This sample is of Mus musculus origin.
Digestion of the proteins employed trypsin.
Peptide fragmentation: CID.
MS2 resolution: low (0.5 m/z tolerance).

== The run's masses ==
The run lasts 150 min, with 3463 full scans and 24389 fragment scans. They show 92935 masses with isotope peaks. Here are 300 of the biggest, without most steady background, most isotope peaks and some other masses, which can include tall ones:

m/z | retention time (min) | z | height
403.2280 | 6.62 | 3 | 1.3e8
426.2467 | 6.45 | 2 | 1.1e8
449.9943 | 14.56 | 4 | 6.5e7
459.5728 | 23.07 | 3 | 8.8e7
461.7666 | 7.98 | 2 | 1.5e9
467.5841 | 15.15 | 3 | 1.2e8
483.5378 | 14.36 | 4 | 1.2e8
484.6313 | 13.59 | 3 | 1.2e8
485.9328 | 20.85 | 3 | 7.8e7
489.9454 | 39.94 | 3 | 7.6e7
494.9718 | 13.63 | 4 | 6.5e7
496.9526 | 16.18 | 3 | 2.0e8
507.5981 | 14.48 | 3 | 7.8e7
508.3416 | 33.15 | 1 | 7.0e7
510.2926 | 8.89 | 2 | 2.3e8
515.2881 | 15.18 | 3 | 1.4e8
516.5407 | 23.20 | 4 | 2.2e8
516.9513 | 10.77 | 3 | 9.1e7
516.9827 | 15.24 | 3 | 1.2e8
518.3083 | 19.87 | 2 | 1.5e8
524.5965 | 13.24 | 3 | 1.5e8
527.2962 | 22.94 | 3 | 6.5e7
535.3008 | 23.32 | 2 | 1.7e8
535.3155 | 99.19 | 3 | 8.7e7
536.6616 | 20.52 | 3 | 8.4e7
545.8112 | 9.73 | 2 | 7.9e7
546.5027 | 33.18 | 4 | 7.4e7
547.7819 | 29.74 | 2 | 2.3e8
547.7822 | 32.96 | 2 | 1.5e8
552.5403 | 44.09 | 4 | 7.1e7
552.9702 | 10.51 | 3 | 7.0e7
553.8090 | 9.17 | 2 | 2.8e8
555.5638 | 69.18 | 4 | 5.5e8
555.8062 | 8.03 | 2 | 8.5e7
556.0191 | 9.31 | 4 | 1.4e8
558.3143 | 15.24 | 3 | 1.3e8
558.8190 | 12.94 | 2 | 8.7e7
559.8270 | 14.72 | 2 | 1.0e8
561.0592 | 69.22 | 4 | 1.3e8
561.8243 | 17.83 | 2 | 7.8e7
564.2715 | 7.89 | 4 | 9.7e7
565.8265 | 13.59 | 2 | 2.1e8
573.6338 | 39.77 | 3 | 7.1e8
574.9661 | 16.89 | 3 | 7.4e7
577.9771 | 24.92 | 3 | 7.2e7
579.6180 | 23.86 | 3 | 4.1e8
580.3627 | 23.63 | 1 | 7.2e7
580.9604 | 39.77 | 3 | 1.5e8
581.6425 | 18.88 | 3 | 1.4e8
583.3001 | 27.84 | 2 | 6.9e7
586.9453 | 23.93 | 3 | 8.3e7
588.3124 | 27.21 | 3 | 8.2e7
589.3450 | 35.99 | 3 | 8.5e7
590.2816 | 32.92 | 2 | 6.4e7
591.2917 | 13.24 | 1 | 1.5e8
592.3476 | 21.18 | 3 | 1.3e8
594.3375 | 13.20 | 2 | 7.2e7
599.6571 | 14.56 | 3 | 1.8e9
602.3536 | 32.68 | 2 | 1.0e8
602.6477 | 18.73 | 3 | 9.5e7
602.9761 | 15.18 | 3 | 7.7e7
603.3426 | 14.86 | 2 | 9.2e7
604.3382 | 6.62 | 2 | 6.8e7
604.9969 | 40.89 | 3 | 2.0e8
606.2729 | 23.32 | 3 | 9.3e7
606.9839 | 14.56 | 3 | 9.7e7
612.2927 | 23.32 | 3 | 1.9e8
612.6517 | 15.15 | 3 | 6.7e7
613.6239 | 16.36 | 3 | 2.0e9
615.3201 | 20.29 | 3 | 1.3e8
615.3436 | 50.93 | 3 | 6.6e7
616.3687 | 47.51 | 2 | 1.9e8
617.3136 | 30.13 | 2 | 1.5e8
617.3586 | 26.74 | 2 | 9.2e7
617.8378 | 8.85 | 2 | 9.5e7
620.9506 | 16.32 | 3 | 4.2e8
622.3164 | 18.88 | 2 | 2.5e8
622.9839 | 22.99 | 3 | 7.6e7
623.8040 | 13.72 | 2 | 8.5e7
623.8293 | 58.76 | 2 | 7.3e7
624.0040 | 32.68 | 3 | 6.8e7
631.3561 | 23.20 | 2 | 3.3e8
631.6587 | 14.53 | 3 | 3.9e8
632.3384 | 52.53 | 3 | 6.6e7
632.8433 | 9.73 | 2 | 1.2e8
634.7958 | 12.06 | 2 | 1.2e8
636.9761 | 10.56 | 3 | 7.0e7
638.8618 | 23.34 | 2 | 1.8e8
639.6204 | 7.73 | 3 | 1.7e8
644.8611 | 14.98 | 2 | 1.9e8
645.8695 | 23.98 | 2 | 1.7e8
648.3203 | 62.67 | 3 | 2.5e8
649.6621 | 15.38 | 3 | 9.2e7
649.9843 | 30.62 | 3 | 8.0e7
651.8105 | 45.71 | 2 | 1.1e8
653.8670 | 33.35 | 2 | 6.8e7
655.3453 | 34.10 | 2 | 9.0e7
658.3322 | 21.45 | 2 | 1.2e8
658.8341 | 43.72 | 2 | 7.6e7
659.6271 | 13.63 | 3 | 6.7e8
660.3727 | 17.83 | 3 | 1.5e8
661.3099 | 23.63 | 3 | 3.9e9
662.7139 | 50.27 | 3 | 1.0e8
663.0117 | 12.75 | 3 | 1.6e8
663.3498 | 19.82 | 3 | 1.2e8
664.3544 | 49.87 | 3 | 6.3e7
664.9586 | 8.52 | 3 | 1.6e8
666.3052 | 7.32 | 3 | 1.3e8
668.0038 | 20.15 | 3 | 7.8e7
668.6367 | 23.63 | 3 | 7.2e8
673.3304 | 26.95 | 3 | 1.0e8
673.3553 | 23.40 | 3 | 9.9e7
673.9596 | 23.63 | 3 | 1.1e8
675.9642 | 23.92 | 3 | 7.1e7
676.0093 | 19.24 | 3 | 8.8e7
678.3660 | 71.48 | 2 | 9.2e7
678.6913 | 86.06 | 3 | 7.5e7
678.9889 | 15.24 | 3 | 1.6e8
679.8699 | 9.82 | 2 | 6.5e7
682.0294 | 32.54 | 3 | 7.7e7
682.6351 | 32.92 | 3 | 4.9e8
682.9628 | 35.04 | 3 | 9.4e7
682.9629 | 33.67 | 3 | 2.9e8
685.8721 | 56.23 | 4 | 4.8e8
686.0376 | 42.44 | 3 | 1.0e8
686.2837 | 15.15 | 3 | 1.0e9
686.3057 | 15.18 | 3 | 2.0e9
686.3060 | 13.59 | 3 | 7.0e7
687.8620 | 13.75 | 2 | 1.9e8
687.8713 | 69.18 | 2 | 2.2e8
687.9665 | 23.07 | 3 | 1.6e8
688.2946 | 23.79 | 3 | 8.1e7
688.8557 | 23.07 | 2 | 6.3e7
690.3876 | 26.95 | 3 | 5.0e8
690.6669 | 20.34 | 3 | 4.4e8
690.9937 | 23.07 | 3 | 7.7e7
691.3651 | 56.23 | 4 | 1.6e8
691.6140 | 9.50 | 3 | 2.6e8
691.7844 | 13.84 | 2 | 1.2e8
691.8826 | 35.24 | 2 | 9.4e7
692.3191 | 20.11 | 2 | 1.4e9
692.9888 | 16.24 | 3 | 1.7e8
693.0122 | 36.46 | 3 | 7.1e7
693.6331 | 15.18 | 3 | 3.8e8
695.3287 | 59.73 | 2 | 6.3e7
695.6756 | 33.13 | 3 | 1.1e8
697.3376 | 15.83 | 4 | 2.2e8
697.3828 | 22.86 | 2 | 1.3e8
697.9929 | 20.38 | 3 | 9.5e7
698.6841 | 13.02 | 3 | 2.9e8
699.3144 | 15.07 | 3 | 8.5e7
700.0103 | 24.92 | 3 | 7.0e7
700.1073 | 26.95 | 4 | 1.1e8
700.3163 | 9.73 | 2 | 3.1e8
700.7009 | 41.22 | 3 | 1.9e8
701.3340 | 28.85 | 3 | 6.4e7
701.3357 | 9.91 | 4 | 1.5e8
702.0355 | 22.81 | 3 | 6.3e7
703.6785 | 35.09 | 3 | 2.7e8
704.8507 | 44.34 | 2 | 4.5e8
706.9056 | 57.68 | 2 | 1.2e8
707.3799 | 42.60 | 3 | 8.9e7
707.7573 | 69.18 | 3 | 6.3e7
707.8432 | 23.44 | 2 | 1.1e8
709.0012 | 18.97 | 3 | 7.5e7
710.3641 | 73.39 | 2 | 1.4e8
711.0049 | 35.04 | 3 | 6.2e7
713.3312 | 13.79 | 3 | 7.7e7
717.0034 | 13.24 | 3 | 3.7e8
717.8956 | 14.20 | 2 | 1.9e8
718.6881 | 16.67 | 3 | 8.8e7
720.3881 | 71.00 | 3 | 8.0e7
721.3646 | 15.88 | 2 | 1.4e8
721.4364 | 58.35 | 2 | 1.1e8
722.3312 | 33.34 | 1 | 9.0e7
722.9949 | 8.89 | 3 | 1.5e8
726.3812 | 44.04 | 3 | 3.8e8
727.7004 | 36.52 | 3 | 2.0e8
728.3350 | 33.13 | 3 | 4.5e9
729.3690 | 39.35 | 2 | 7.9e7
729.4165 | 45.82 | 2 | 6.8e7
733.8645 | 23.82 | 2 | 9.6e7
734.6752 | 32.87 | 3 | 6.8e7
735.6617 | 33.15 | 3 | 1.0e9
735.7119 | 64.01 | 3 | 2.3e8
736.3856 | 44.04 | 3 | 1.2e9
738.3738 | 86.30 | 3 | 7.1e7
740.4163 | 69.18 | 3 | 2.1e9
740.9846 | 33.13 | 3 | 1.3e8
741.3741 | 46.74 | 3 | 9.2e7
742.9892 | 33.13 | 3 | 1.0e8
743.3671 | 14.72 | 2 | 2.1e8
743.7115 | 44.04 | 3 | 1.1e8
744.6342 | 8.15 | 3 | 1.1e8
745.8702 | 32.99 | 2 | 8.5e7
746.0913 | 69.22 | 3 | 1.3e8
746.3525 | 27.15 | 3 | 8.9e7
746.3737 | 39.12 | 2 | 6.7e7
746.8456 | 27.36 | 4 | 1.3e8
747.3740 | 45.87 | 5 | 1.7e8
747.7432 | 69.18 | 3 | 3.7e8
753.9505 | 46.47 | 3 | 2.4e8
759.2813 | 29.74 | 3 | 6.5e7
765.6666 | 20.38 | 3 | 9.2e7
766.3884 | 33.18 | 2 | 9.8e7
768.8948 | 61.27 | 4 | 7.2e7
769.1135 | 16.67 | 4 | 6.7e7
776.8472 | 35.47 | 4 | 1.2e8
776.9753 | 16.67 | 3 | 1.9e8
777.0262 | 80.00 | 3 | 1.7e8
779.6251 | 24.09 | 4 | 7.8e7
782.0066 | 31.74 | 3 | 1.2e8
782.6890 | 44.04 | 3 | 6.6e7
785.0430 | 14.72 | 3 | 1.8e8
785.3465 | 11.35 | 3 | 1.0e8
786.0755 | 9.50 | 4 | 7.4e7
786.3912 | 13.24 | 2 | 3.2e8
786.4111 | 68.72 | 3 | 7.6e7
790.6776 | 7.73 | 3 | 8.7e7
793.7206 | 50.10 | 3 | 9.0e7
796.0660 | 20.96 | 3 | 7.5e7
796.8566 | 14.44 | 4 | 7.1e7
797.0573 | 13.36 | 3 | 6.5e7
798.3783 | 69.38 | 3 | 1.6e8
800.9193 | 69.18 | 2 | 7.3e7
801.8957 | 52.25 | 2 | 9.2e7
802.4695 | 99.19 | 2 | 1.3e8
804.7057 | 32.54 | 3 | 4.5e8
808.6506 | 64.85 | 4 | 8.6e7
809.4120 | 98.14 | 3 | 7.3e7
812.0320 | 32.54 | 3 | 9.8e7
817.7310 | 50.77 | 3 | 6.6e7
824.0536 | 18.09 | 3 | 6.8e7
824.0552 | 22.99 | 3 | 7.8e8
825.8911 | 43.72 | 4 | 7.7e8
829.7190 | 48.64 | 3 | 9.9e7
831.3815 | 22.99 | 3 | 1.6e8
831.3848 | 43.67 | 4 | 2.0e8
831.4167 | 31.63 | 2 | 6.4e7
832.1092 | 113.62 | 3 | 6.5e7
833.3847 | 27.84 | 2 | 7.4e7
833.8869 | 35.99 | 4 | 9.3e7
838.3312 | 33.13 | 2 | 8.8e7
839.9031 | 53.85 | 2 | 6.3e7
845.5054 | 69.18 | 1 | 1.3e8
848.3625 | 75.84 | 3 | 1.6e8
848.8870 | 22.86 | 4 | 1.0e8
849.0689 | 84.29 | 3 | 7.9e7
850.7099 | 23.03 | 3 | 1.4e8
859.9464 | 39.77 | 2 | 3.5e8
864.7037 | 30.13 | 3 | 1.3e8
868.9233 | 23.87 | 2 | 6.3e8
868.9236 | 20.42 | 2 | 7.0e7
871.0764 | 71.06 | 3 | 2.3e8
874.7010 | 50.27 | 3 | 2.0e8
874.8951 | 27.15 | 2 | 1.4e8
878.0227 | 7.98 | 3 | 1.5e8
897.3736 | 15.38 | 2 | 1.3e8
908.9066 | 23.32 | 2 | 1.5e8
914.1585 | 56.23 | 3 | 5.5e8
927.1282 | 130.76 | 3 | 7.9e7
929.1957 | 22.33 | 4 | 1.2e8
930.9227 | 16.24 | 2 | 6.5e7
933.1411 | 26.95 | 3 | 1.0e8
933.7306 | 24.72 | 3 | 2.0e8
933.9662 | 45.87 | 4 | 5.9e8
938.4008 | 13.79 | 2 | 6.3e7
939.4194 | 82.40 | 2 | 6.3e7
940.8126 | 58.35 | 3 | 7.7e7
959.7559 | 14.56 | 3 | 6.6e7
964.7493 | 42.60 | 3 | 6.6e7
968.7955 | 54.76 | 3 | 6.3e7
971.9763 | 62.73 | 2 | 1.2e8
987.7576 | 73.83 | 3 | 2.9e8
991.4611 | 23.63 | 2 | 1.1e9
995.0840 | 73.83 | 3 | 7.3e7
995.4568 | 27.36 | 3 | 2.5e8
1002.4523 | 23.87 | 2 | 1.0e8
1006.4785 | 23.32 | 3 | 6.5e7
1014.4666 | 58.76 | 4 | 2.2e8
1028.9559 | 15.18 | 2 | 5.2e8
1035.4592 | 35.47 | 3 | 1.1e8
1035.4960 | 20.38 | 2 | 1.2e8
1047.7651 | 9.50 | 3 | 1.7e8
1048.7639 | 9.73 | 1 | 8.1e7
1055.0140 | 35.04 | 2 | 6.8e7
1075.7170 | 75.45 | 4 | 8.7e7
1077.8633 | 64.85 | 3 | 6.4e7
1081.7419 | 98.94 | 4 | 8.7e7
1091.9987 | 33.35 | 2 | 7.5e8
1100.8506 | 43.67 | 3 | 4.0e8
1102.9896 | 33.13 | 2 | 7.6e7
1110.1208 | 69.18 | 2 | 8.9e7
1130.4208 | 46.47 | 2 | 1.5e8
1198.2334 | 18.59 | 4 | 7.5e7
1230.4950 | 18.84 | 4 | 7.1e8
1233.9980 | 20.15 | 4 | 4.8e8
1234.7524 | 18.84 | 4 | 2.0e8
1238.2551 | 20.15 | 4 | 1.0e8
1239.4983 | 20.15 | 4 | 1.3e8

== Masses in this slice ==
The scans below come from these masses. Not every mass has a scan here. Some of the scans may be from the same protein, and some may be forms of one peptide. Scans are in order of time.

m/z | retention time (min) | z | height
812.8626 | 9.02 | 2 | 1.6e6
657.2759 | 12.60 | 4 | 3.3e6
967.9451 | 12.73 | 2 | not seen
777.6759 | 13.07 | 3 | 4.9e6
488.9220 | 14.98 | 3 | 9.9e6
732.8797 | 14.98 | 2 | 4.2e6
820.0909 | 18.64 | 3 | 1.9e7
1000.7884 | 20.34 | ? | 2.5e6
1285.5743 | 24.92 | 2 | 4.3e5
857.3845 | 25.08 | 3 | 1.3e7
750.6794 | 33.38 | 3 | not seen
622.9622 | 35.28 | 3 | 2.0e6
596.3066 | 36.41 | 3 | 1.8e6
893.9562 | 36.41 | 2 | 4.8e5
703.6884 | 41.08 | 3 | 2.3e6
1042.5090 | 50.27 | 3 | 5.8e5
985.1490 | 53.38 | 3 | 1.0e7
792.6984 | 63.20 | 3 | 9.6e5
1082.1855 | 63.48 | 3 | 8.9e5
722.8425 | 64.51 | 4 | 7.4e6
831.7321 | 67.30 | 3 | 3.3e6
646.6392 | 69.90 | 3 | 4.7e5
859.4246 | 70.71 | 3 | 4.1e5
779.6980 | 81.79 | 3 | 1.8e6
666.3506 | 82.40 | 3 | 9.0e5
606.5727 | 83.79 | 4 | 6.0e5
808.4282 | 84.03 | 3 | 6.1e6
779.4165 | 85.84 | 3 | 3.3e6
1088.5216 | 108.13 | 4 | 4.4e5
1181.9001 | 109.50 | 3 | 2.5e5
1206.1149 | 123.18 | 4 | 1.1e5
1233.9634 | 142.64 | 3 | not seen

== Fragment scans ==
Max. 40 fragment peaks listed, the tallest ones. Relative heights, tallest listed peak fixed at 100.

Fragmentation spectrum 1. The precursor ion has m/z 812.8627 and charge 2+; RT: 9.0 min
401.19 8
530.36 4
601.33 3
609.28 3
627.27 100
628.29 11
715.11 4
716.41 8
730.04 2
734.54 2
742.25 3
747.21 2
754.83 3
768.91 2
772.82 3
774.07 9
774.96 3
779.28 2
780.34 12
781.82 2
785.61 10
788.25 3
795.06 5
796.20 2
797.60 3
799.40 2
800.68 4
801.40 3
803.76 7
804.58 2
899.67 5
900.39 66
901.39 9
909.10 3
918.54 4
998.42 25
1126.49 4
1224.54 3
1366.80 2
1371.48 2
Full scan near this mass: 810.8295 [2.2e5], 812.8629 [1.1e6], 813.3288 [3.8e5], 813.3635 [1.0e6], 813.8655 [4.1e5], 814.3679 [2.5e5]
Fragment annotation:
y3 +PER: 401.19
y5 +PE: 627.27
y6 +D: 742.25
b4: 601.33
b5 +D: 716.41
b7 +S[Phospho]D: 998.42
b9 +PE: 1224.54
y5-H2O: 609.28
b6-H3PO4: 785.61
b7-H3PO4: 900.39
b9-H3PO4: 1126.49
prec-H2O 2+: 803.76
y5 13C: 628.29
b7-H3PO4 13C: 901.39
Match: [TMTpro]-PGAADS[Phospho]DPEPER
Conf.: near certain, 99%
Other candidates: -

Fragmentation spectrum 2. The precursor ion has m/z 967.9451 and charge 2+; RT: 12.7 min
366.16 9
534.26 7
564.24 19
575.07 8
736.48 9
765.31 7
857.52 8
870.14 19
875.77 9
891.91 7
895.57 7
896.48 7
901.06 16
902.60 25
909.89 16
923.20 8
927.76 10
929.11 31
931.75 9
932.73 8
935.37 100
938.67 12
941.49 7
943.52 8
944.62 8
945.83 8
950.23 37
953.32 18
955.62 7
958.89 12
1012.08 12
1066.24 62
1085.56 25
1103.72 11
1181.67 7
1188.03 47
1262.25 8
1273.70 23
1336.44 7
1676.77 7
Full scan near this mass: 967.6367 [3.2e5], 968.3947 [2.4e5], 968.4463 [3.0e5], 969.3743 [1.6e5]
Fragment annotation:
y4: 564.24
b6: 902.60
y8-H3PO4: 935.37
y12-H3PO4: 1336.44
b10-H3PO4: 1273.70
prec-H2O 2+: 958.89
Match: [TMTpro]-PVSGQESSQS[Phospho]PYER
Conf.: toss-up, 45%
Other candidates: [TMTpro]-PVSGQESS[Phospho]QSPYER (long shot, 10%)
The site of the modification is ambiguous.

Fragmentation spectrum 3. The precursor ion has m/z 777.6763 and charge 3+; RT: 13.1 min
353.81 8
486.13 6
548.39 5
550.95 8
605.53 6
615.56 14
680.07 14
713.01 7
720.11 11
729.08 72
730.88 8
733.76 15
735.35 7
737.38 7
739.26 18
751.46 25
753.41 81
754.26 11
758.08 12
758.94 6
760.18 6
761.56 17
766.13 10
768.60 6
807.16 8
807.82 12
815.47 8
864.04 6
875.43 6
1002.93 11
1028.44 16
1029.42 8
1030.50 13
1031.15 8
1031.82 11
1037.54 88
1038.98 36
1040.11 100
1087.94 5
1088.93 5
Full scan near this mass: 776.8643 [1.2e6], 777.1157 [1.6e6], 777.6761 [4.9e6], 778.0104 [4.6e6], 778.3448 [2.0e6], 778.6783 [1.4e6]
Fragment annotation:
y7: 753.41
y16 2+: 864.04
b3 +[TMTpro]-EGG: 548.39
b4 +G: 605.53
b5 +D: 720.11
b12 2+: 761.56
y7-H2O: 735.35
y7 13C: 754.26
Match: [TMTpro]-EGGGDNNDSQRSGVVS[Phospho]NSAP
Conf.: long shot, 25%
Other candidates: [TMTpro]-EGGGDNNDS[Phospho]QRSGVVSNSAP (long shot, 15%); [TMTpro]-EGGGDNNDSQRSGVVSNS[Phospho]AP (long shot, 10%); [TMTpro]-EGGGDNNDSQRS[Phospho]GVVSNSAP (long shot, 5%)
The site of the modification is ambiguous.

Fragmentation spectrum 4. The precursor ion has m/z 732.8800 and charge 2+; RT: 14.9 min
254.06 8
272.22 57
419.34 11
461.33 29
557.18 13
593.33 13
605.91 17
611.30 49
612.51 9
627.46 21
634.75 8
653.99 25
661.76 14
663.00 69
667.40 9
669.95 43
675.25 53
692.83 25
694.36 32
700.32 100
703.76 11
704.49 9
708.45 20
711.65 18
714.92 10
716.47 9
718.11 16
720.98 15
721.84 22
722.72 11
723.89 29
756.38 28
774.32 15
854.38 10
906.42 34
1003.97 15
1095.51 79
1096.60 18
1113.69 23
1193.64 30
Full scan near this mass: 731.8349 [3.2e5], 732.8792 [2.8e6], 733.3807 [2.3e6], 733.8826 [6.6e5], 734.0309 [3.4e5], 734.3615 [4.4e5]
Fragment annotation:
y2 +PR: 272.22
y5 +PLE: 611.30
b1 +[TMTpro]-R: 461.33
b4 +PS[Phospho]E: 854.38
b7 +PLE: 1193.64
y5-H2O: 593.33
y8-H3PO4: 906.42
b3-H3PO4: 627.46
b3-NH3: 708.45
b4-H3PO4: 756.38
b7-H3PO4: 1095.51
prec-H2O 2+: 723.89
b7-H3PO4 13C: 1096.60
Match: [TMTpro]-RPS[Phospho]EPLEPR
Conf.: near certain, 99%
Other candidates: -

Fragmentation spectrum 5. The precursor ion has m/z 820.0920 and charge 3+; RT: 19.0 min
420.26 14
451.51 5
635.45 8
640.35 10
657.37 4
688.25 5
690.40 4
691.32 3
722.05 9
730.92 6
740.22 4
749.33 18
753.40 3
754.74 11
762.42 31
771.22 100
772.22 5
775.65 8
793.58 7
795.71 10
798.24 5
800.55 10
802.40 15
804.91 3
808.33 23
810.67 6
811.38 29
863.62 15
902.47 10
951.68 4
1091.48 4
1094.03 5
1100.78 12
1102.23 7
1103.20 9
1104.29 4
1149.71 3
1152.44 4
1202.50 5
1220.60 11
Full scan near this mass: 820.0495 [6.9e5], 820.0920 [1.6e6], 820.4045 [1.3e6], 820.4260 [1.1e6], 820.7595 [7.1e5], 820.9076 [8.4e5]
Fragment annotation:
y1 +K[TMTpro]: 451.51
y3 +PS: 635.45
y4 +S[Phospho]: 802.40
b4: 657.37
y8-H3PO4: 1091.48
y13-H2O 2+: 800.55
y17-H3PO4 2+: 951.68
b16-H3PO4 2+: 863.62
Match: [TMTpro]-PGPTPSGTNVGSSGRS[Phospho]PSK[TMTpro]
Conf.: toss-up, 40%
Other candidates: [TMTpro]-PGPTPS[Phospho]GTNVGSSGRSPSK[TMTpro] (long shot, 25%); [TMTpro]-PGPTPSGT[Phospho]NVGSSGRSPSK[TMTpro] (long shot, 10%); [TMTpro]-PGPTPSGTNVGSS[Phospho]GRSPSK[TMTpro] (long shot, 5%)
The site of the modification is ambiguous.

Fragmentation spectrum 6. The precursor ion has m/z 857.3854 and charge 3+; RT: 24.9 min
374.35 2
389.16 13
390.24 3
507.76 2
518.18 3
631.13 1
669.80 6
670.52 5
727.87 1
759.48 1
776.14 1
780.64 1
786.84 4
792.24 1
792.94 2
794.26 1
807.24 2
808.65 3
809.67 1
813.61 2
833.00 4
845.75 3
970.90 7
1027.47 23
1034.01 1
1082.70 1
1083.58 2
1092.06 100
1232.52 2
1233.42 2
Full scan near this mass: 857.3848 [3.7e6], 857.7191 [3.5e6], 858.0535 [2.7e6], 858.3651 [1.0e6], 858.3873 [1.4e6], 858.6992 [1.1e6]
Fragment annotation:
y4: 389.16
y5 +E: 518.18
y11: 1232.52
b4 2+: 374.35
b14 2+: 970.90
y4 13C: 390.24
Match: [TMTpro]-QSARPST[Phospho]PEPDC[Carbamidomethyl]TQLEPTGD
Conf.: toss-up, 50%
Other candidates: [TMTpro]-QSARPS[Phospho]TPEPDC[Carbamidomethyl]TQLEPTGD (long shot, 30%); [TMTpro]-QS[Phospho]ARPSTPEPDC[Carbamidomethyl]TQLEPTGD (long shot, 10%)
The site of the modification is ambiguous.

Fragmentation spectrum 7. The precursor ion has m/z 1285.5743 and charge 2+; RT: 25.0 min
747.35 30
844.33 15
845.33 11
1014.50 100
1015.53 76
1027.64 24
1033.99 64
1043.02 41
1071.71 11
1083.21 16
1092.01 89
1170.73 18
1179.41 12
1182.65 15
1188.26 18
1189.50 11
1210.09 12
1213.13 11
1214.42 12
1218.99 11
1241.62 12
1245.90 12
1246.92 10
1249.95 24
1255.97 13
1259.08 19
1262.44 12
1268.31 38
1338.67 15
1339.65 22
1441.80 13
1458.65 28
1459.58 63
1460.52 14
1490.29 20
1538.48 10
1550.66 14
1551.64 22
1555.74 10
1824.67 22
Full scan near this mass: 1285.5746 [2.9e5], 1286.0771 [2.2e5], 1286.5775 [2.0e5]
Fragment annotation:
y12: 1441.80
y13 +P: 1538.48
b4: 747.35
b5 +P: 844.33
y11-H3PO4: 1214.42
b7-H2O: 1014.50
b9-NH3: 1241.62
b10-NH3: 1338.67
b5 13C: 845.33
b7-H2O 13C: 1015.53
Match: [TMTpro]-QSARPSTPEPDC[Carbamidomethyl]TQLEPT[Phospho]GD
Conf.: toss-up, 55%
Other candidates: [TMTpro]-QSARPST[Phospho]PEPDC[Carbamidomethyl]TQLEPTGD (long shot, 15%); [TMTpro]-QSARPSTPEPDC[Carbamidomethyl]T[Phospho]QLEPTGD (long shot, 10%); [TMTpro]-QSARPS[Phospho]TPEPDC[Carbamidomethyl]TQLEPTGD (long shot, 10%)
The site of the modification is ambiguous.

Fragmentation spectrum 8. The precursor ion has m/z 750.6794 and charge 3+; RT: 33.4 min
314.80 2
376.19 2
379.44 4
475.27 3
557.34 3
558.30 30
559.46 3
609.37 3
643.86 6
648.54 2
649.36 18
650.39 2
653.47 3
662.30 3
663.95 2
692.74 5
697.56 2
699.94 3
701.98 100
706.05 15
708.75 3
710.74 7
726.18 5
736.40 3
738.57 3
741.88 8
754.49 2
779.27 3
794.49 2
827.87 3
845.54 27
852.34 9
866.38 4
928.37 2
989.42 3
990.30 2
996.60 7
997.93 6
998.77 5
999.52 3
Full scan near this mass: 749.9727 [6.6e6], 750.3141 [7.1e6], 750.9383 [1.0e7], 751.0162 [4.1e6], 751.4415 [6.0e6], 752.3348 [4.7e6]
Fragment annotation:
y10 2+: 609.37
y11 2+ +S[Phospho]: 692.74
b2 +[TMTpro]-GL: 475.27
b5 +LYD: 866.38
y11-H3PO4 2+: 643.86
b15-H3PO4 2+: 989.42
Match: [TMTpro]-GLLYDS[Phospho]SEEDEERPAR
Conf.: likely, 65%
Other candidates: [TMTpro]-GLLYDSS[Phospho]EEDEERPAR (long shot, 25%)
The site of the modification is ambiguous.

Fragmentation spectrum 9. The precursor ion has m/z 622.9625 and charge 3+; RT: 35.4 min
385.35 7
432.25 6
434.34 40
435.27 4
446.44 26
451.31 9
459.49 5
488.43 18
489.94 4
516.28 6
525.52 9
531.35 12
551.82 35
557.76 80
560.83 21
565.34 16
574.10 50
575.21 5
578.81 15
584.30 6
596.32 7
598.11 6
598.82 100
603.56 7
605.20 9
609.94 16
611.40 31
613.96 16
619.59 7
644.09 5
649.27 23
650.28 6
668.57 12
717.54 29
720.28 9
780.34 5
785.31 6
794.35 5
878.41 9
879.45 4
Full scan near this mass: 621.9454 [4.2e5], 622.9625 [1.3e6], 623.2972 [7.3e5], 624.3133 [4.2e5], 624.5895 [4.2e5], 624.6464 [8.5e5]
Fragment annotation:
y3 +PLR: 385.35
y5 +PS[Phospho]: 649.27
y6 +A: 720.28
y8 +SA: 878.41
y9 2+ +P: 488.43
y13 2+: 717.54
b1 +[TMTpro]-E: 434.34
b2 +P: 531.35
b8 2+: 574.10
b9 2+ +A: 609.94
y8-H3PO4: 780.34
b5-H3PO4: 794.35
b7-H3PO4 2+: 489.94
b8-H3PO4 2+: 525.52
b8-H2O 2+: 565.34
b9-H3PO4 2+: 560.83
y13-H3PO4 2+ or y12 2+: 668.57
b1 13C: 435.27
y5 13C: 650.28
y8 13C: 879.45
Match: [TMTpro]-EPPPS[Phospho]PSAAPS[Phospho]PLR
Conf.: near certain, 98%
Other candidates: -

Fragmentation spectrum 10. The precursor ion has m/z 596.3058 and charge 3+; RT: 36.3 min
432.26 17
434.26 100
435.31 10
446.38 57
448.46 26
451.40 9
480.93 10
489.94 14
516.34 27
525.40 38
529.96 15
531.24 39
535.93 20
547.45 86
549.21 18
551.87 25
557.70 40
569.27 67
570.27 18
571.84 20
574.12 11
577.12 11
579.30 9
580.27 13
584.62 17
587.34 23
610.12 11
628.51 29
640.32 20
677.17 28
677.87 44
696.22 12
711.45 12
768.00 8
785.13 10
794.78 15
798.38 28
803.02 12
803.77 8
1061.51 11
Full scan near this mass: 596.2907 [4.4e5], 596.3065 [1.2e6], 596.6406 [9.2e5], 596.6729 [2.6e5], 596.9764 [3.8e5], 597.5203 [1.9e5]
Against scan 9, this peptide measures about 79.97 Da lighter. The peaks in common include that scan's b1 and b2. Shifted by that mass, divided by the ion's charge: scan 9's y5 to 569.27, y6 to 640.32, y8 to 798.38, y9 2+ to 448.46, y13 2+ to 677.17.
Fragment annotation:
y5: 569.27
y6 +A: 640.32
y7 +A: 711.45
y8 +S: 798.38
y9 2+ +P: 448.46
y11 2+ +PS[Phospho]: 580.27
y13 2+ +PP: 677.17
b1 +[TMTpro]-E: 434.26
b2 +P: 531.24
y11-H3PO4: 1061.51
b7-H3PO4 2+: 489.94
b8-H3PO4 2+: 525.40
b1 13C: 435.31
y5 13C: 570.27
Match: [TMTpro]-EPPPS[Phospho]PSAAPSPLR
Conf.: very likely, 95%
Other candidates: -

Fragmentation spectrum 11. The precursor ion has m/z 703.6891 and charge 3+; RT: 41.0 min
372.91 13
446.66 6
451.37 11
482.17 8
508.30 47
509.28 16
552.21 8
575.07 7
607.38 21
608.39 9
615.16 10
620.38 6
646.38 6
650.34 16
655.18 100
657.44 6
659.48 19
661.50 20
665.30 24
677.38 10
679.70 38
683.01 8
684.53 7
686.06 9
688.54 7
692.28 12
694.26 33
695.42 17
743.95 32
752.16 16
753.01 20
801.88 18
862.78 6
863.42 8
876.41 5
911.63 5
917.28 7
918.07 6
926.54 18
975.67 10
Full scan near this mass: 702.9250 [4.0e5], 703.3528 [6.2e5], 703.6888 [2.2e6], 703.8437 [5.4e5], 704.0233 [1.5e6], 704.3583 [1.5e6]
Fragment annotation:
y1 +K[TMTpro]: 451.37
y2 +G: 508.30
y3 +V: 607.38
y4 2+ +H: 372.91
y8 2+: 575.07
b3 +[TMTpro]-SVE: 620.38
b6-H3PO4: 863.42
b11 2+ or b12-H3PO4 2+: 752.16
y2 13C: 509.28
y3 13C: 608.39
Match: [TMTpro]-SVES[Phospho]SSGEAFHVGK[TMTpro]
Conf.: toss-up, 55%
Other candidates: [TMTpro]-SVESS[Phospho]SGEAFHVGK[TMTpro] (long shot, 25%); [TMTpro]-SVESSS[Phospho]GEAFHVGK[TMTpro] (long shot, 15%)
The site of the modification is ambiguous.

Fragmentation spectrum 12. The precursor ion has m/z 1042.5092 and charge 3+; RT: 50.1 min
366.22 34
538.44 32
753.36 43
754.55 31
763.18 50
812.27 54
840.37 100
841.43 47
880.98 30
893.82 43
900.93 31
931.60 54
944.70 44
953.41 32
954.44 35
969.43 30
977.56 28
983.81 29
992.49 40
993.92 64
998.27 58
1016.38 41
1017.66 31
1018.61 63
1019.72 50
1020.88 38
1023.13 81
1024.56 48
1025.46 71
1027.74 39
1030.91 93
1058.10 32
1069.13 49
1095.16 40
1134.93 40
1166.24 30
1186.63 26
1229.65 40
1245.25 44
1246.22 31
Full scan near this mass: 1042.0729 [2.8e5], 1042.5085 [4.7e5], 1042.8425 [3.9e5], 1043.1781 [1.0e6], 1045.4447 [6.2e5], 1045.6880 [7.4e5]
Fragment annotation:
y2 +SK[TMTpro]: 538.44
y4 +NT: 753.36
y5 +S: 840.37
y6 +L: 953.41
b12 2+: 812.27
b20 2+: 1186.63
b12-H3PO4 2+: 763.18
b16-H2O 2+: 983.81
y5 13C: 841.43
Match: [TMTpro]-GLQDHSAS[Phospho]VDLDSSTSSTLSNTSK[TMTpro]
Conf.: long shot, 25%
Other candidates: [TMTpro]-GLQDHS[Phospho]ASVDLDSSTSSTLSNTSK[TMTpro] (long shot, 25%); [TMTpro]-GLQDHSASVDLDSSTS[Phospho]STLSNTSK[TMTpro] (long shot, 10%); [TMTpro]-GLQDHSASVDLDSSTSS[Phospho]TLSNTSK[TMTpro] (long shot, 5%)
The site of the modification is ambiguous.

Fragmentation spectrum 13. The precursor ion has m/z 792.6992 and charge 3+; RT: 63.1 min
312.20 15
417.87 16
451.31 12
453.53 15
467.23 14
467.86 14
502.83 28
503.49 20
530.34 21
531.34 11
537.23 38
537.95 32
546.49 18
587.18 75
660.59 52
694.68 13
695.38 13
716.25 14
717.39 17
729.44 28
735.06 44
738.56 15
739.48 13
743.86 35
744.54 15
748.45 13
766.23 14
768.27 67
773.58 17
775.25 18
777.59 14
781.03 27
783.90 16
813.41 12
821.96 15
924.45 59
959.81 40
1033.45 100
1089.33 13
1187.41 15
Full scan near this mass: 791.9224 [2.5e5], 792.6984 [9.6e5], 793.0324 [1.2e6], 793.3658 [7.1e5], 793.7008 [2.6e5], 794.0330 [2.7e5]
Fragment annotation:
y3 +HVG: 312.20
y5 +AF: 530.34
y7 +GE: 716.25
b4: 777.59
b5 2+ +G: 417.87
b6 2+ +V: 467.23
b7 2+ +A: 502.83
b8 2+ +S: 546.49
b10 2+ +VE: 660.59
b11 2+ +S[Phospho]: 743.86
b16 2+: 959.81
b17 2+ +F: 1033.45
b12-H3PO4 2+: 738.56
b13-H2O 2+: 821.96
Match: [TMTpro]-HTFSGVASVES[Phospho]SSGEAFHVG
Conf.: toss-up, 60%
Other candidates: [TMTpro]-HTFSGVAS[Phospho]VESSSGEAFHVG (long shot, 25%); [TMTpro]-HTFSGVASVESS[Phospho]SGEAFHVG (long shot, 5%)
The site of the modification is ambiguous.

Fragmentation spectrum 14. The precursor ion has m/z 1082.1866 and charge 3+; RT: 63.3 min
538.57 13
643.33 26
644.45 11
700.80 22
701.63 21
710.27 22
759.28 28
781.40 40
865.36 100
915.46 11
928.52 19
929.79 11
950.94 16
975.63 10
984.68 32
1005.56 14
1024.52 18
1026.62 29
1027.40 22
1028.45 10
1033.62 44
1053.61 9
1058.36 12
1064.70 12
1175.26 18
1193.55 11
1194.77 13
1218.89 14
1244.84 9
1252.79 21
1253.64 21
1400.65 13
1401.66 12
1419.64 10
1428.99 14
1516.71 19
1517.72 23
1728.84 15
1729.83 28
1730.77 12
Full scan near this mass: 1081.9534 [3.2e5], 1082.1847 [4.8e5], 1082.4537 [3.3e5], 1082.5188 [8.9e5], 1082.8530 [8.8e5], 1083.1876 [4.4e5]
Fragment annotation:
y6: 643.33
y11: 1193.55
y13 +PE: 1419.64
y13 2+: 710.27
y14 +P: 1516.71
y14 2+: 759.28
b6: 928.52
b7 2+ +F: 538.57
b10 +PVE: 1400.65
b10 2+: 700.80
b13 +C[Carbamidomethyl]PA: 1728.84
b13 2+: 865.36
b16 2+ +PPE: 1026.62
b9-H2O: 1253.64
b21-H3PO4 2+: 1252.79
y6 13C: 644.45
b10 13C: 1401.66
Match: [TMTpro]-ANTLSHFPVEC[Carbamidomethyl]PAPPEPAQSS[Phospho]PGVSQR
Conf.: likely, 75%
Other candidates: [TMTpro]-ANTLSHFPVEC[Carbamidomethyl]PAPPEPAQS[Phospho]SPGVSQR (long shot, 15%)
The site of the modification is ambiguous.

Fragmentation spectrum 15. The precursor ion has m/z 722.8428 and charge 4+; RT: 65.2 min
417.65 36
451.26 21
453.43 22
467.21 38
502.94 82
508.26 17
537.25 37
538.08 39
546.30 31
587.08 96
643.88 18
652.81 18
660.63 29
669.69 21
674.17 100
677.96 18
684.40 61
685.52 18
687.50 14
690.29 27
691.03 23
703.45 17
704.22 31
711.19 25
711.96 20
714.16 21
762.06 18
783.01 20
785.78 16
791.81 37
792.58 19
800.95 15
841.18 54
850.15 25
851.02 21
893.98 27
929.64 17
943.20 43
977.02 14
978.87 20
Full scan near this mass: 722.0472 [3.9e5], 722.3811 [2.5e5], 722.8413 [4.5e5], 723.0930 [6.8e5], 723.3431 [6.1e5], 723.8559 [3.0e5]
Fragment annotation:
y1 +K[TMTpro]: 451.26
y2 +G: 508.26
y7 2+: 546.30
y14 2+: 943.20
y19 3+: 783.01
b3 +[TMTpro]-HTF: 690.29
b5 2+ +SG: 417.65
b6 2+ +V: 467.21
b7 2+ +A: 502.94
y14-H3PO4 2+: 893.98
y15-H3PO4 2+: 929.64
b8-H3PO4 2+: 537.25
b9-H3PO4 2+: 587.08
y15 3+ or y10-H3PO4 2+: 652.81
y15 2+ or y16-H3PO4 2+: 978.87
Match: [TMTpro]-HTFSGVAS[Phospho]VESSS[Phospho]GEAFHVGK[TMTpro]
Conf.: long shot, 20%
Other candidates: [TMTpro]-HTFSGVAS[Phospho]VESS[Phospho]SGEAFHVGK[TMTpro] (long shot, 20%); [TMTpro]-HTFSGVASVESS[Phospho]S[Phospho]GEAFHVGK[TMTpro] (long shot, 15%); [TMTpro]-HTFSGVASVES[Phospho]SS[Phospho]GEAFHVGK[TMTpro] (long shot, 15%)
The site of the modification is ambiguous.

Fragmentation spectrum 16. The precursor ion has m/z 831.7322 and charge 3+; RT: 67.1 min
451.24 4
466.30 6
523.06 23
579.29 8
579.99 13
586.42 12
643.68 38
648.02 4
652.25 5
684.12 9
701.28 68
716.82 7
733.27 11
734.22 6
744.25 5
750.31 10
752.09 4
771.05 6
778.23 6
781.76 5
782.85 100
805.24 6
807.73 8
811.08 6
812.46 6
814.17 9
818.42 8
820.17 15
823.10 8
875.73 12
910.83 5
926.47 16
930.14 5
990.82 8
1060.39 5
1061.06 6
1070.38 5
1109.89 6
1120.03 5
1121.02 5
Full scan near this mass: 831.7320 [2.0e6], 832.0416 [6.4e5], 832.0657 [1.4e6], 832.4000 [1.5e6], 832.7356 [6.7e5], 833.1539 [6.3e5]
Fragment annotation:
y6: 744.25
b6 2+: 466.30
b7 2+ +L: 523.06
b8 2+ +L: 579.29
b9 2+ +Q: 643.68
b10 2+ +D: 701.28
b11 2+ +Y: 782.85
b13 2+ +VS: 875.73
b14 2+ +T: 926.47
y7-H3PO4: 733.27
y7-NH3: 814.17
b17-H3PO4 2+: 1060.39
y7-H3PO4 13C: 734.22
Match: [TMTpro]-RAEAQALLQDYVSTQS[Phospho]AEE
Conf.: likely, 65%
Other candidates: [TMTpro]-RAEAQALLQDYVST[Phospho]QSAEE (long shot, 20%); [TMTpro]-RAEAQALLQDYVS[Phospho]TQSAEE (long shot, 15%)
The site of the modification is ambiguous.

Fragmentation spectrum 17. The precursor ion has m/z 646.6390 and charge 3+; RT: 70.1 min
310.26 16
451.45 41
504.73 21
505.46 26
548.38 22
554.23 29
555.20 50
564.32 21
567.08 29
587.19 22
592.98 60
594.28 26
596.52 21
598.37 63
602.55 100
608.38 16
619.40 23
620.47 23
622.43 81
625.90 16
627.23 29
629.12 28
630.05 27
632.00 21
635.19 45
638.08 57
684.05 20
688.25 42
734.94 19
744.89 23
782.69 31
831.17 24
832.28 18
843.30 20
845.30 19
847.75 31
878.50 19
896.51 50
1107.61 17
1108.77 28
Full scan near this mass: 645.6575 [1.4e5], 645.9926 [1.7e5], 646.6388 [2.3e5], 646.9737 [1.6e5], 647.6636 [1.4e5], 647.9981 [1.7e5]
Fragment annotation:
y7: 831.17
b3 +[TMTpro]-ALL: 602.55
b7: 1107.61
b7 2+: 554.23
b8 2+ +S[Phospho]: 638.08
b9 2+ +T: 688.25
b12-H3PO4 2+: 782.69
Match: [TMTpro]-ALLQDYVS[Phospho]TQSAEE
Conf.: long shot, 25%
Other candidates: [TMTpro]-ALLQDYVSTQS[Phospho]AEE (long shot, 20%); [TMTpro]-ALLQDYVST[Phospho]QSAEE (long shot, 5%)
The site of the modification is ambiguous.

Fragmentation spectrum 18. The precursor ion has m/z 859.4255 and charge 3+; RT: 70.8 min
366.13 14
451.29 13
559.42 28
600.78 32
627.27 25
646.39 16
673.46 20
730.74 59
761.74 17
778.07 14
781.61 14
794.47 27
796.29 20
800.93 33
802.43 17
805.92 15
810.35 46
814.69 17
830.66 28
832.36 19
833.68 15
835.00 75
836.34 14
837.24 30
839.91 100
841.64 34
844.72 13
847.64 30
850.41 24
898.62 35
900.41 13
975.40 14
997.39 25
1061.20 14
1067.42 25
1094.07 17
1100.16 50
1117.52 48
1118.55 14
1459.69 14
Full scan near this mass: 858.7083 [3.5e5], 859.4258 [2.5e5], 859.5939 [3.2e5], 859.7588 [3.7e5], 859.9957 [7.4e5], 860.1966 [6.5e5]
Fragment annotation:
y5: 627.27
y7 +PI: 837.24
y11 2+: 646.39
y13 +PA: 1459.69
y13 2+: 730.74
b5: 850.41
b8 +PAV: 1117.52
b8 2+: 559.42
b13 2+: 805.92
b16 2+ +EPI: 975.40
b18 2+ +PS: 1067.42
b5-H2O: 832.36
b8 13C: 1118.55
Match: [TMTpro]-DNSQTPAVPAPDLEPIPSTS[Phospho]R
Conf.: toss-up, 40%
Other candidates: [TMTpro]-DNSQTPAVPAPDLEPIPS[Phospho]TSR (long shot, 30%); [TMTpro]-DNSQTPAVPAPDLEPIPST[Phospho]SR (long shot, 20%)
The site of the modification is ambiguous.

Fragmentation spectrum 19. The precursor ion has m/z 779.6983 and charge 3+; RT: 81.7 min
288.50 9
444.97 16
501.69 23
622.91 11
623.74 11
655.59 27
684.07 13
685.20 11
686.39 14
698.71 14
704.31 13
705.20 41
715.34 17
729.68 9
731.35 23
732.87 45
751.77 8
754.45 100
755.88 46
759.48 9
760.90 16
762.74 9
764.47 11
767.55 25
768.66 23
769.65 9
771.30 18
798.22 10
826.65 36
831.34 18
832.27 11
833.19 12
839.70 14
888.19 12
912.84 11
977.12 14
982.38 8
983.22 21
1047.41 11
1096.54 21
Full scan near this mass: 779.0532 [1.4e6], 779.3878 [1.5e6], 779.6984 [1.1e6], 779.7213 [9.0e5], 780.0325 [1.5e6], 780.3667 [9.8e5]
Fragment annotation:
y7: 831.34
b9 2+: 622.91
b4-H2O: 686.39
b16-H3PO4 2+: 982.38
b4 or b10 2+: 704.31
Match: [TMTpro]-AEAQALLQDYVSTQS[Phospho]AEE
Conf.: toss-up, 40%
Other candidates: [TMTpro]-AEAQALLQDYVS[Phospho]TQSAEE (long shot, 10%); [TMTpro]-AEAQALLQDYVST[Phospho]QSAEE (long shot, 10%)
The site of the modification is ambiguous.

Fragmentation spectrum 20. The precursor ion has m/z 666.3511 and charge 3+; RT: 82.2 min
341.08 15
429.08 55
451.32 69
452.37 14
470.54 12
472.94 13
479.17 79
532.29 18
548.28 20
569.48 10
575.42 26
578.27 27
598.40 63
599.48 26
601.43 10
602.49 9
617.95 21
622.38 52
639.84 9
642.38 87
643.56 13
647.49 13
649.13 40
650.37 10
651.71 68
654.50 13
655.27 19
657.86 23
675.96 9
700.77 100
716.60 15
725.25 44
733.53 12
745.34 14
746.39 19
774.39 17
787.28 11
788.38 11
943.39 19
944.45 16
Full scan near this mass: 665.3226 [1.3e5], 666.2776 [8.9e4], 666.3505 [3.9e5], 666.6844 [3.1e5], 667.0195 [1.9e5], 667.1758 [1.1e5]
Fragment annotation:
y1 +K[TMTpro]: 451.32
y2 +F: 598.40
y3 +F: 745.34
y10 2+: 733.53
b2 +[TMTpro]-LN: 532.29
b4 +PS: 716.60
b5 +A: 787.28
b10 2+: 700.77
b6-H2O 2+: 429.08
b9-H2O 2+: 617.95
b10-H3PO4 2+: 651.71
b11-H3PO4 2+: 725.25
a3: 601.43
y1 13C: 452.37
y2 13C: 599.48
Match: [TMTpro]-LNPSASS[Phospho]PNFFK[TMTpro]
Conf.: toss-up, 50%
Other candidates: [TMTpro]-LNPSAS[Phospho]SPNFFK[TMTpro] (toss-up, 40%); [TMTpro]-LNPS[Phospho]ASSPNFFK[TMTpro] (long shot, 10%)
The site of the modification is ambiguous.

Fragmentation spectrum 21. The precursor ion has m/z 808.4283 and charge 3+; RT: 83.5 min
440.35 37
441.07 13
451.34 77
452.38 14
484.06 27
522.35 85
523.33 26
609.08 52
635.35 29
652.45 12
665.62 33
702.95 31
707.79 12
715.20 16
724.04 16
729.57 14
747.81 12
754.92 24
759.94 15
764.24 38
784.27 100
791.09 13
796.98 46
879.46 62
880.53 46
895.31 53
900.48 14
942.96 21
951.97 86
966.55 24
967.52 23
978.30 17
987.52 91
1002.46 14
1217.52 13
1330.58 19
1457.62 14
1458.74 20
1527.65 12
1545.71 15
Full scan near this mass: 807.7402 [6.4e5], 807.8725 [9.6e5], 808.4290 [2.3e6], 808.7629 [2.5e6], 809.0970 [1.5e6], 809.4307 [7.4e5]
Fragment annotation:
y1 +K[TMTpro]: 451.34
y2 +A: 522.35
y3 +L: 635.35
y5 +PF: 879.46
y5 2+: 440.35
y6 +S: 966.55
y6 2+: 484.06
b8 2+: 609.08
b9 2+ +L: 665.62
b10 +Q: 1457.62
b10 2+: 729.57
b13 2+ +SPF: 895.31
b11-NH3: 1527.65
b11-H3PO4 2+ or y10-H2O 2+: 724.04
y1 13C: 452.38
y2 13C: 523.33
Match: [TMTpro]-TTSS[Phospho]PTQELQSPFLAK[TMTpro]
Conf.: toss-up, 60%
Other candidates: [TMTpro]-TTS[Phospho]SPTQELQSPFLAK[TMTpro] (long shot, 15%); [TMTpro]-TT[Phospho]SSPTQELQSPFLAK[TMTpro] (long shot, 5%)
The site of the modification is ambiguous.

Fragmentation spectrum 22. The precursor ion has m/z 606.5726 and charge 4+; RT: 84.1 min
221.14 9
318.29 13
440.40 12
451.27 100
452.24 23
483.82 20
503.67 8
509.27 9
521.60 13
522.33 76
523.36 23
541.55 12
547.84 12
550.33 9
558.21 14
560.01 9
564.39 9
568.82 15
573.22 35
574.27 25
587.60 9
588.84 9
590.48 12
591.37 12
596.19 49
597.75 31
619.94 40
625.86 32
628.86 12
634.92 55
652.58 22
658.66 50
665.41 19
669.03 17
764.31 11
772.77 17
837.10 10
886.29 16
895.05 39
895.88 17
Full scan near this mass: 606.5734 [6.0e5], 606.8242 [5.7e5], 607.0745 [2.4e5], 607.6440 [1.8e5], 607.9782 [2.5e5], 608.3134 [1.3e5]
Fragment annotation:
y1 +K[TMTpro]: 451.27
y2 +A: 522.33
y3 2+ +L: 318.29
y5 2+ +PF: 440.40
y6 2+ +S: 483.82
y7 2+ +Q: 547.84
y9 2+ +EL: 669.03
b9 2+: 665.41
b13 2+: 895.05
b8-H3PO4 2+: 560.01
b11 2+ or b12-H3PO4 2+: 772.77
y1 13C: 452.24
y2 13C: 523.36
Match: [TMTpro]-TTSS[Phospho]PTQELQSPFLAK[TMTpro]
Conf.: toss-up, 60%
Other candidates: [TMTpro]-TTS[Phospho]SPTQELQSPFLAK[TMTpro] (long shot, 10%); [TMTpro]-TT[Phospho]SSPTQELQSPFLAK[TMTpro] (long shot, 5%)
The site of the modification is ambiguous.

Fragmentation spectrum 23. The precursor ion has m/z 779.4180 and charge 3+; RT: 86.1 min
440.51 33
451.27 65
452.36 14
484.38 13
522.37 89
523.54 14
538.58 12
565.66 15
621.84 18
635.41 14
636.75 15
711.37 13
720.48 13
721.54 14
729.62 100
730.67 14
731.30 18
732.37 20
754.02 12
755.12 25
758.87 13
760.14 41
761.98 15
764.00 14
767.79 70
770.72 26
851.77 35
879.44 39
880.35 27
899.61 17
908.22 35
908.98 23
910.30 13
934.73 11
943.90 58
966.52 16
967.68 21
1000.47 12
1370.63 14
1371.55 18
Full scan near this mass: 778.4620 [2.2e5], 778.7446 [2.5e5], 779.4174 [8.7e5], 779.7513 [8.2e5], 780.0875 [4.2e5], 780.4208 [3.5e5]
Fragment annotation:
y1 +K[TMTpro]: 451.27
y2 +A: 522.37
y3 +L: 635.41
y5 +PF: 879.44
y5 2+: 440.51
y6 +S: 966.52
b6: 1000.47
b7 2+ +E: 565.66
b8 2+ +L: 621.84
b9 +Q: 1370.63
b10 2+ +S: 729.62
b12 2+ +PF: 851.77
b13 2+ +L: 908.22
b14 2+ +A: 943.90
b9-H3PO4 2+: 636.75
b10-H2O 2+: 720.48
y1 13C: 452.36
y2 13C: 523.54
y5 13C: 880.35
Match: [TMTpro]-TTS[Phospho]PTQELQSPFLAK[TMTpro]
Conf.: likely, 70%
Other candidates: [TMTpro]-TT[Phospho]SPTQELQSPFLAK[TMTpro] (long shot, 5%); [TMTpro]-T[Phospho]TSPTQELQSPFLAK[TMTpro] (long shot, 5%); [TMTpro]-TTSPT[Phospho]QELQSPFLAK[TMTpro] (long shot, 5%)
The site of the modification is ambiguous.

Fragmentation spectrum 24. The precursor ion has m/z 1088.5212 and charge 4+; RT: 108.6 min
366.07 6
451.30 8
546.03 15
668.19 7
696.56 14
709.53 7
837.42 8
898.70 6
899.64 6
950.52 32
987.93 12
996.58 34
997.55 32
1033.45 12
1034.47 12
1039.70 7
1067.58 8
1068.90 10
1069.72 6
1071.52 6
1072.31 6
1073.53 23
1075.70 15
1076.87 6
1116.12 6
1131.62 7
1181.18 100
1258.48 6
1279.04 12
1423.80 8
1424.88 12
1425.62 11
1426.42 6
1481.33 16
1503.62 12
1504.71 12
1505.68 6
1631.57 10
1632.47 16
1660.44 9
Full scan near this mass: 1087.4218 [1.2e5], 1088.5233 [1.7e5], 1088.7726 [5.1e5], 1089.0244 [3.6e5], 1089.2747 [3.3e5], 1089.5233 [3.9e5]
Fragment annotation:
y1 +K[TMTpro]: 451.30
y3 +EE: 709.53
y4 +Q: 837.42
y6 +PV: 1033.45
y7 2+ +G: 546.03
y9 2+ +PF: 668.19
y10 2+ +G: 696.56
y13 2+ +C[Carbamidomethyl]ED: 898.70
y15 2+ +PV: 996.58
y22 2+: 1424.88
y22 3+: 950.52
y23 2+ +L: 1481.33
y23 3+: 987.93
b10: 1503.62
b16 2+: 1116.12
b25 2+: 1631.57
b17-H3PO4 2+: 1131.62
y7-NH3 or b6-H2O: 1073.53
b19 2+ or y20-H3PO4 2+: 1279.04
b10 13C: 1504.71
Match: [TMTpro]-YEDYSELGELPPRS[Phospho]PLEPVC[Carbamidomethyl]EDGPFGPVQEEK[TMTpro]
Conf.: very likely, 90%
Other candidates: -

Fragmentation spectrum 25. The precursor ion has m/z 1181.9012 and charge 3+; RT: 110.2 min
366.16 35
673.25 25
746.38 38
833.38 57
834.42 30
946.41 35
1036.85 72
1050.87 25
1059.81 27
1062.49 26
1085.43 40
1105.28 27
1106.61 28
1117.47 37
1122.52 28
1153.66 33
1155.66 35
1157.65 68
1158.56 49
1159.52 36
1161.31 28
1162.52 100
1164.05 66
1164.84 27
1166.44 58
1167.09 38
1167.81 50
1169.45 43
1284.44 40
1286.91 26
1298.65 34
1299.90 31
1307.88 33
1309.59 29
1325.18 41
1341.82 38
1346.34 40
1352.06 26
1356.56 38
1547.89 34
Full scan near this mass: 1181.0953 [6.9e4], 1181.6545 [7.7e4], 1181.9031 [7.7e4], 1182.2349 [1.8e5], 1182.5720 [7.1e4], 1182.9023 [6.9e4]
Fragment annotation:
y6: 746.38
y7 +S: 833.38
y8 +L: 946.41
y9 +L: 1059.81
b8: 1105.28
b19 2+: 1164.05
b22 2+ +SAL: 1299.90
b23 2+ +L: 1356.56
b18-H3PO4 2+: 1050.87
y7 13C: 834.42
Match: [TMTpro]-LLGSSDDLSS[Phospho]DSEGHIAEESALLSPQQAFR
Conf.: long shot, 20%
Other candidates: [TMTpro]-LLGSSDDLSSDS[Phospho]EGHIAEESALLSPQQAFR (long shot, 20%); [TMTpro]-LLGSSDDLS[Phospho]SDSEGHIAEESALLSPQQAFR (long shot, 15%); [TMTpro]-LLGSS[Phospho]DDLSSDSEGHIAEESALLSPQQAFR (long shot, 15%)
The site of the modification is ambiguous.

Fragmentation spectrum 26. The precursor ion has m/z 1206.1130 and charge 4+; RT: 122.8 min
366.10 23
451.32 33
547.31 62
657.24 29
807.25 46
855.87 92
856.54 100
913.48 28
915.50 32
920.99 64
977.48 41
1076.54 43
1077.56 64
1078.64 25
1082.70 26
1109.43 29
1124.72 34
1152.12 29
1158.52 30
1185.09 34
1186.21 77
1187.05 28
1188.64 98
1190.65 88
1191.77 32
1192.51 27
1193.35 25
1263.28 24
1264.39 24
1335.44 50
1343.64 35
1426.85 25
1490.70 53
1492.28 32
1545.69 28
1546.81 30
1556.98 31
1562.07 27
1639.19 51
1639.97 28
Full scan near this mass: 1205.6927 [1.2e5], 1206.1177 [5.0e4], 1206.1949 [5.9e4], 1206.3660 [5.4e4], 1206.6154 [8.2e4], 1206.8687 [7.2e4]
Fragment annotation:
y1 +K[TMTpro]: 451.32
y7: 1077.56
y13 2+: 855.87
y25 2+: 1490.70
y28 2+ +PTV: 1639.19
b2 +[TMTpro]-EI: 547.31
b6: 915.50
b8 +QD: 1158.52
b10 +GQ: 1343.64
b12 +SD: 1545.69
b23 2+: 1335.44
b26 2+ +SIL: 1492.28
y7 13C: 1078.64
b12 13C: 1546.81
Match: [TMTpro]-EIPGTLQDGQSDPTVASQQLADLSILEPQGS[Phospho]PSGAEQQIK[TMTpro]
Conf.: likely, 80%
Other candidates: [TMTpro]-EIPGTLQDGQSDPTVASQQLADLSILEPQGSPS[Phospho]GAEQQIK[TMTpro] (long shot, 5%)
The site of the modification is ambiguous.

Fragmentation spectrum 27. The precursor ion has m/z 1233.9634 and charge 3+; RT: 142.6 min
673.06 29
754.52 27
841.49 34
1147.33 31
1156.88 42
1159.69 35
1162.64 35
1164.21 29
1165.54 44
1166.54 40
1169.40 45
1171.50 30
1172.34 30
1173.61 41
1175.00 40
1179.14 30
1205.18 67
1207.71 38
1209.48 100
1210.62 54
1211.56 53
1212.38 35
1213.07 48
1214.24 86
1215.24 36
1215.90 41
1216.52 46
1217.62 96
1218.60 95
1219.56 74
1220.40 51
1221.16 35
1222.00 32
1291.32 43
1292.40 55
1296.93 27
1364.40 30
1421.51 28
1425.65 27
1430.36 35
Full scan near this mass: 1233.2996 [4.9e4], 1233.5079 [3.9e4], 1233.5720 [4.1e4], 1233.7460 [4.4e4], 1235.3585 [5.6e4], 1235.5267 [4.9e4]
Fragment annotation: none
Match: none found

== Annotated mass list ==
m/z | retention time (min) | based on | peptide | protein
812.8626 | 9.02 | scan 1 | [TMTpro]-PGAADS[Phospho]DPEPER | Tbx2
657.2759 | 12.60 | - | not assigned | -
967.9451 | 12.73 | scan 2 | [TMTpro]-PVSGQESSQS[Phospho]PYER (only a guess) | Sec31a, if the peptide is right
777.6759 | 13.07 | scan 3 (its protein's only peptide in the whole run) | [TMTpro]-EGGGDNNDSQRSGVVS[Phospho]NSAP (only a guess) | Rc3h1, if the peptide is right (rests on one peptide)
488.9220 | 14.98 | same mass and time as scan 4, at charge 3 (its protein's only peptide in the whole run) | [TMTpro]-RPS[Phospho]EPLEPR | Rufy3 (or a close relative) (rests on one peptide)
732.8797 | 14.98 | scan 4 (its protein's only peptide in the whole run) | [TMTpro]-RPS[Phospho]EPLEPR | Rufy3 (or a close relative) (rests on one peptide)
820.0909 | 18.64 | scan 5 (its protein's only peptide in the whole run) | [TMTpro]-PGPTPSGTNVGSSGRS[Phospho]PSK[TMTpro] (only a guess) | Sec61b, if the peptide is right (rests on one peptide)
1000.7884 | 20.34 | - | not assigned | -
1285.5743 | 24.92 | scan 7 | [TMTpro]-QSARPSTPEPDC[Carbamidomethyl]TQLEPT[Phospho]GD (site uncertain) | Tbc1d1
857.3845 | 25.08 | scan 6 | [TMTpro]-QSARPST[Phospho]PEPDC[Carbamidomethyl]TQLEPTGD (site uncertain) | Tbc1d1
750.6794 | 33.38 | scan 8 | [TMTpro]-GLLYDS[Phospho]SEEDEERPAR (site uncertain) | Mcm2
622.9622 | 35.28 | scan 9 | [TMTpro]-EPPPS[Phospho]PSAAPS[Phospho]PLR | Tbx2
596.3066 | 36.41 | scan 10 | [TMTpro]-EPPPS[Phospho]PSAAPSPLR | Tbx2
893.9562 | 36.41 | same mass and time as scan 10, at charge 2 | [TMTpro]-EPPPS[Phospho]PSAAPSPLR | Tbx2
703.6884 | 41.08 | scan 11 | [TMTpro]-SVES[Phospho]SSGEAFHVGK[TMTpro] (site uncertain) | AHSG of Bos taurus, a contaminant
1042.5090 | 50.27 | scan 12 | [TMTpro]-GLQDHSAS[Phospho]VDLDSSTSSTLSNTSK[TMTpro] (only a guess) | Tbc1d1, if the peptide is right
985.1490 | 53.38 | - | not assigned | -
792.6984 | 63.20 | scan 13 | [TMTpro]-HTFSGVASVES[Phospho]SSGEAFHVG (site uncertain) | AHSG of Bos taurus, a contaminant
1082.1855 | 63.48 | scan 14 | [TMTpro]-ANTLSHFPVEC[Carbamidomethyl]PAPPEPAQSS[Phospho]PGVSQR (site uncertain) | Tbc1d1
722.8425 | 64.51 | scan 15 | [TMTpro]-HTFSGVAS[Phospho]VESSS[Phospho]GEAFHVGK[TMTpro] (only a guess) | AHSG of Bos taurus, a contaminant, if the peptide is right
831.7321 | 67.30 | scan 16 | [TMTpro]-RAEAQALLQDYVSTQS[Phospho]AEE (site uncertain) | Aarsd1
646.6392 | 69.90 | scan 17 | [TMTpro]-ALLQDYVS[Phospho]TQSAEE (only a guess) | Aarsd1, if the peptide is right
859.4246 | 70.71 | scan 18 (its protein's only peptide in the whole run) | [TMTpro]-DNSQTPAVPAPDLEPIPSTS[Phospho]R (site uncertain) | Mpdz (rests on one peptide)
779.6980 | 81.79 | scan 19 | [TMTpro]-AEAQALLQDYVSTQS[Phospho]AEE (only a guess) | Aarsd1, if the peptide is right
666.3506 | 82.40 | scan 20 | [TMTpro]-LNPSASS[Phospho]PNFFK[TMTpro] (site uncertain) | Tbc1d1
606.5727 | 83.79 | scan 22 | [TMTpro]-TTSS[Phospho]PTQELQSPFLAK[TMTpro] (uncertain) | Znf185, if the peptide is right
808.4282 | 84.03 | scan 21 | [TMTpro]-TTSS[Phospho]PTQELQSPFLAK[TMTpro] (uncertain) | Znf185, if the peptide is right
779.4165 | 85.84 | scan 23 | [TMTpro]-TTS[Phospho]PTQELQSPFLAK[TMTpro] (site uncertain) | a variant or close relative of Znf185
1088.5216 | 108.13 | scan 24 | [TMTpro]-YEDYSELGELPPRS[Phospho]PLEPVC[Carbamidomethyl]EDGPFGPVQEEK[TMTpro] | Tbc1d1
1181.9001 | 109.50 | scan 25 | [TMTpro]-LLGSSDDLSS[Phospho]DSEGHIAEESALLSPQQAFR (only a guess) | Tbc1d1, if the peptide is right
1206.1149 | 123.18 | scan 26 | [TMTpro]-EIPGTLQDGQSDPTVASQQLADLSILEPQGS[Phospho]PSGAEQQIK[TMTpro] (site uncertain) | a variant or close relative of Znf185
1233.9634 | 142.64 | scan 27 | not assigned | -

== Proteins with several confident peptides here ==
- Scans 1, 9 and 10: 2 peptides of T-box transcription factor TBX2 (Tbx2, Q60707). These scans cover residues 332-345 and 355-366 of its 711 residues.
- Scans 6, 7, 14, 20 and 24: 4 peptides of TBC1 domain family member 1 (Tbc1d1, Q60949). These scans cover residues 588-614, 655-666, 769-800 and 1236-1255 of its 1255 residues. Scans 12 and 25 may belong here too.
- Scans 11 and 13: 2 peptides of Alpha-2-HS-glycoprotein (AHSG, P12763, Bos taurus), a common contaminant. These scans cover residues 313-333 of its 359 residues. Scan 15 may belong here too.
- Scans 23 and 26: 2 peptides of Zinc finger protein 185 (Znf185, Q62394) or of its close relatives. Scans 21 and 22 may belong here too.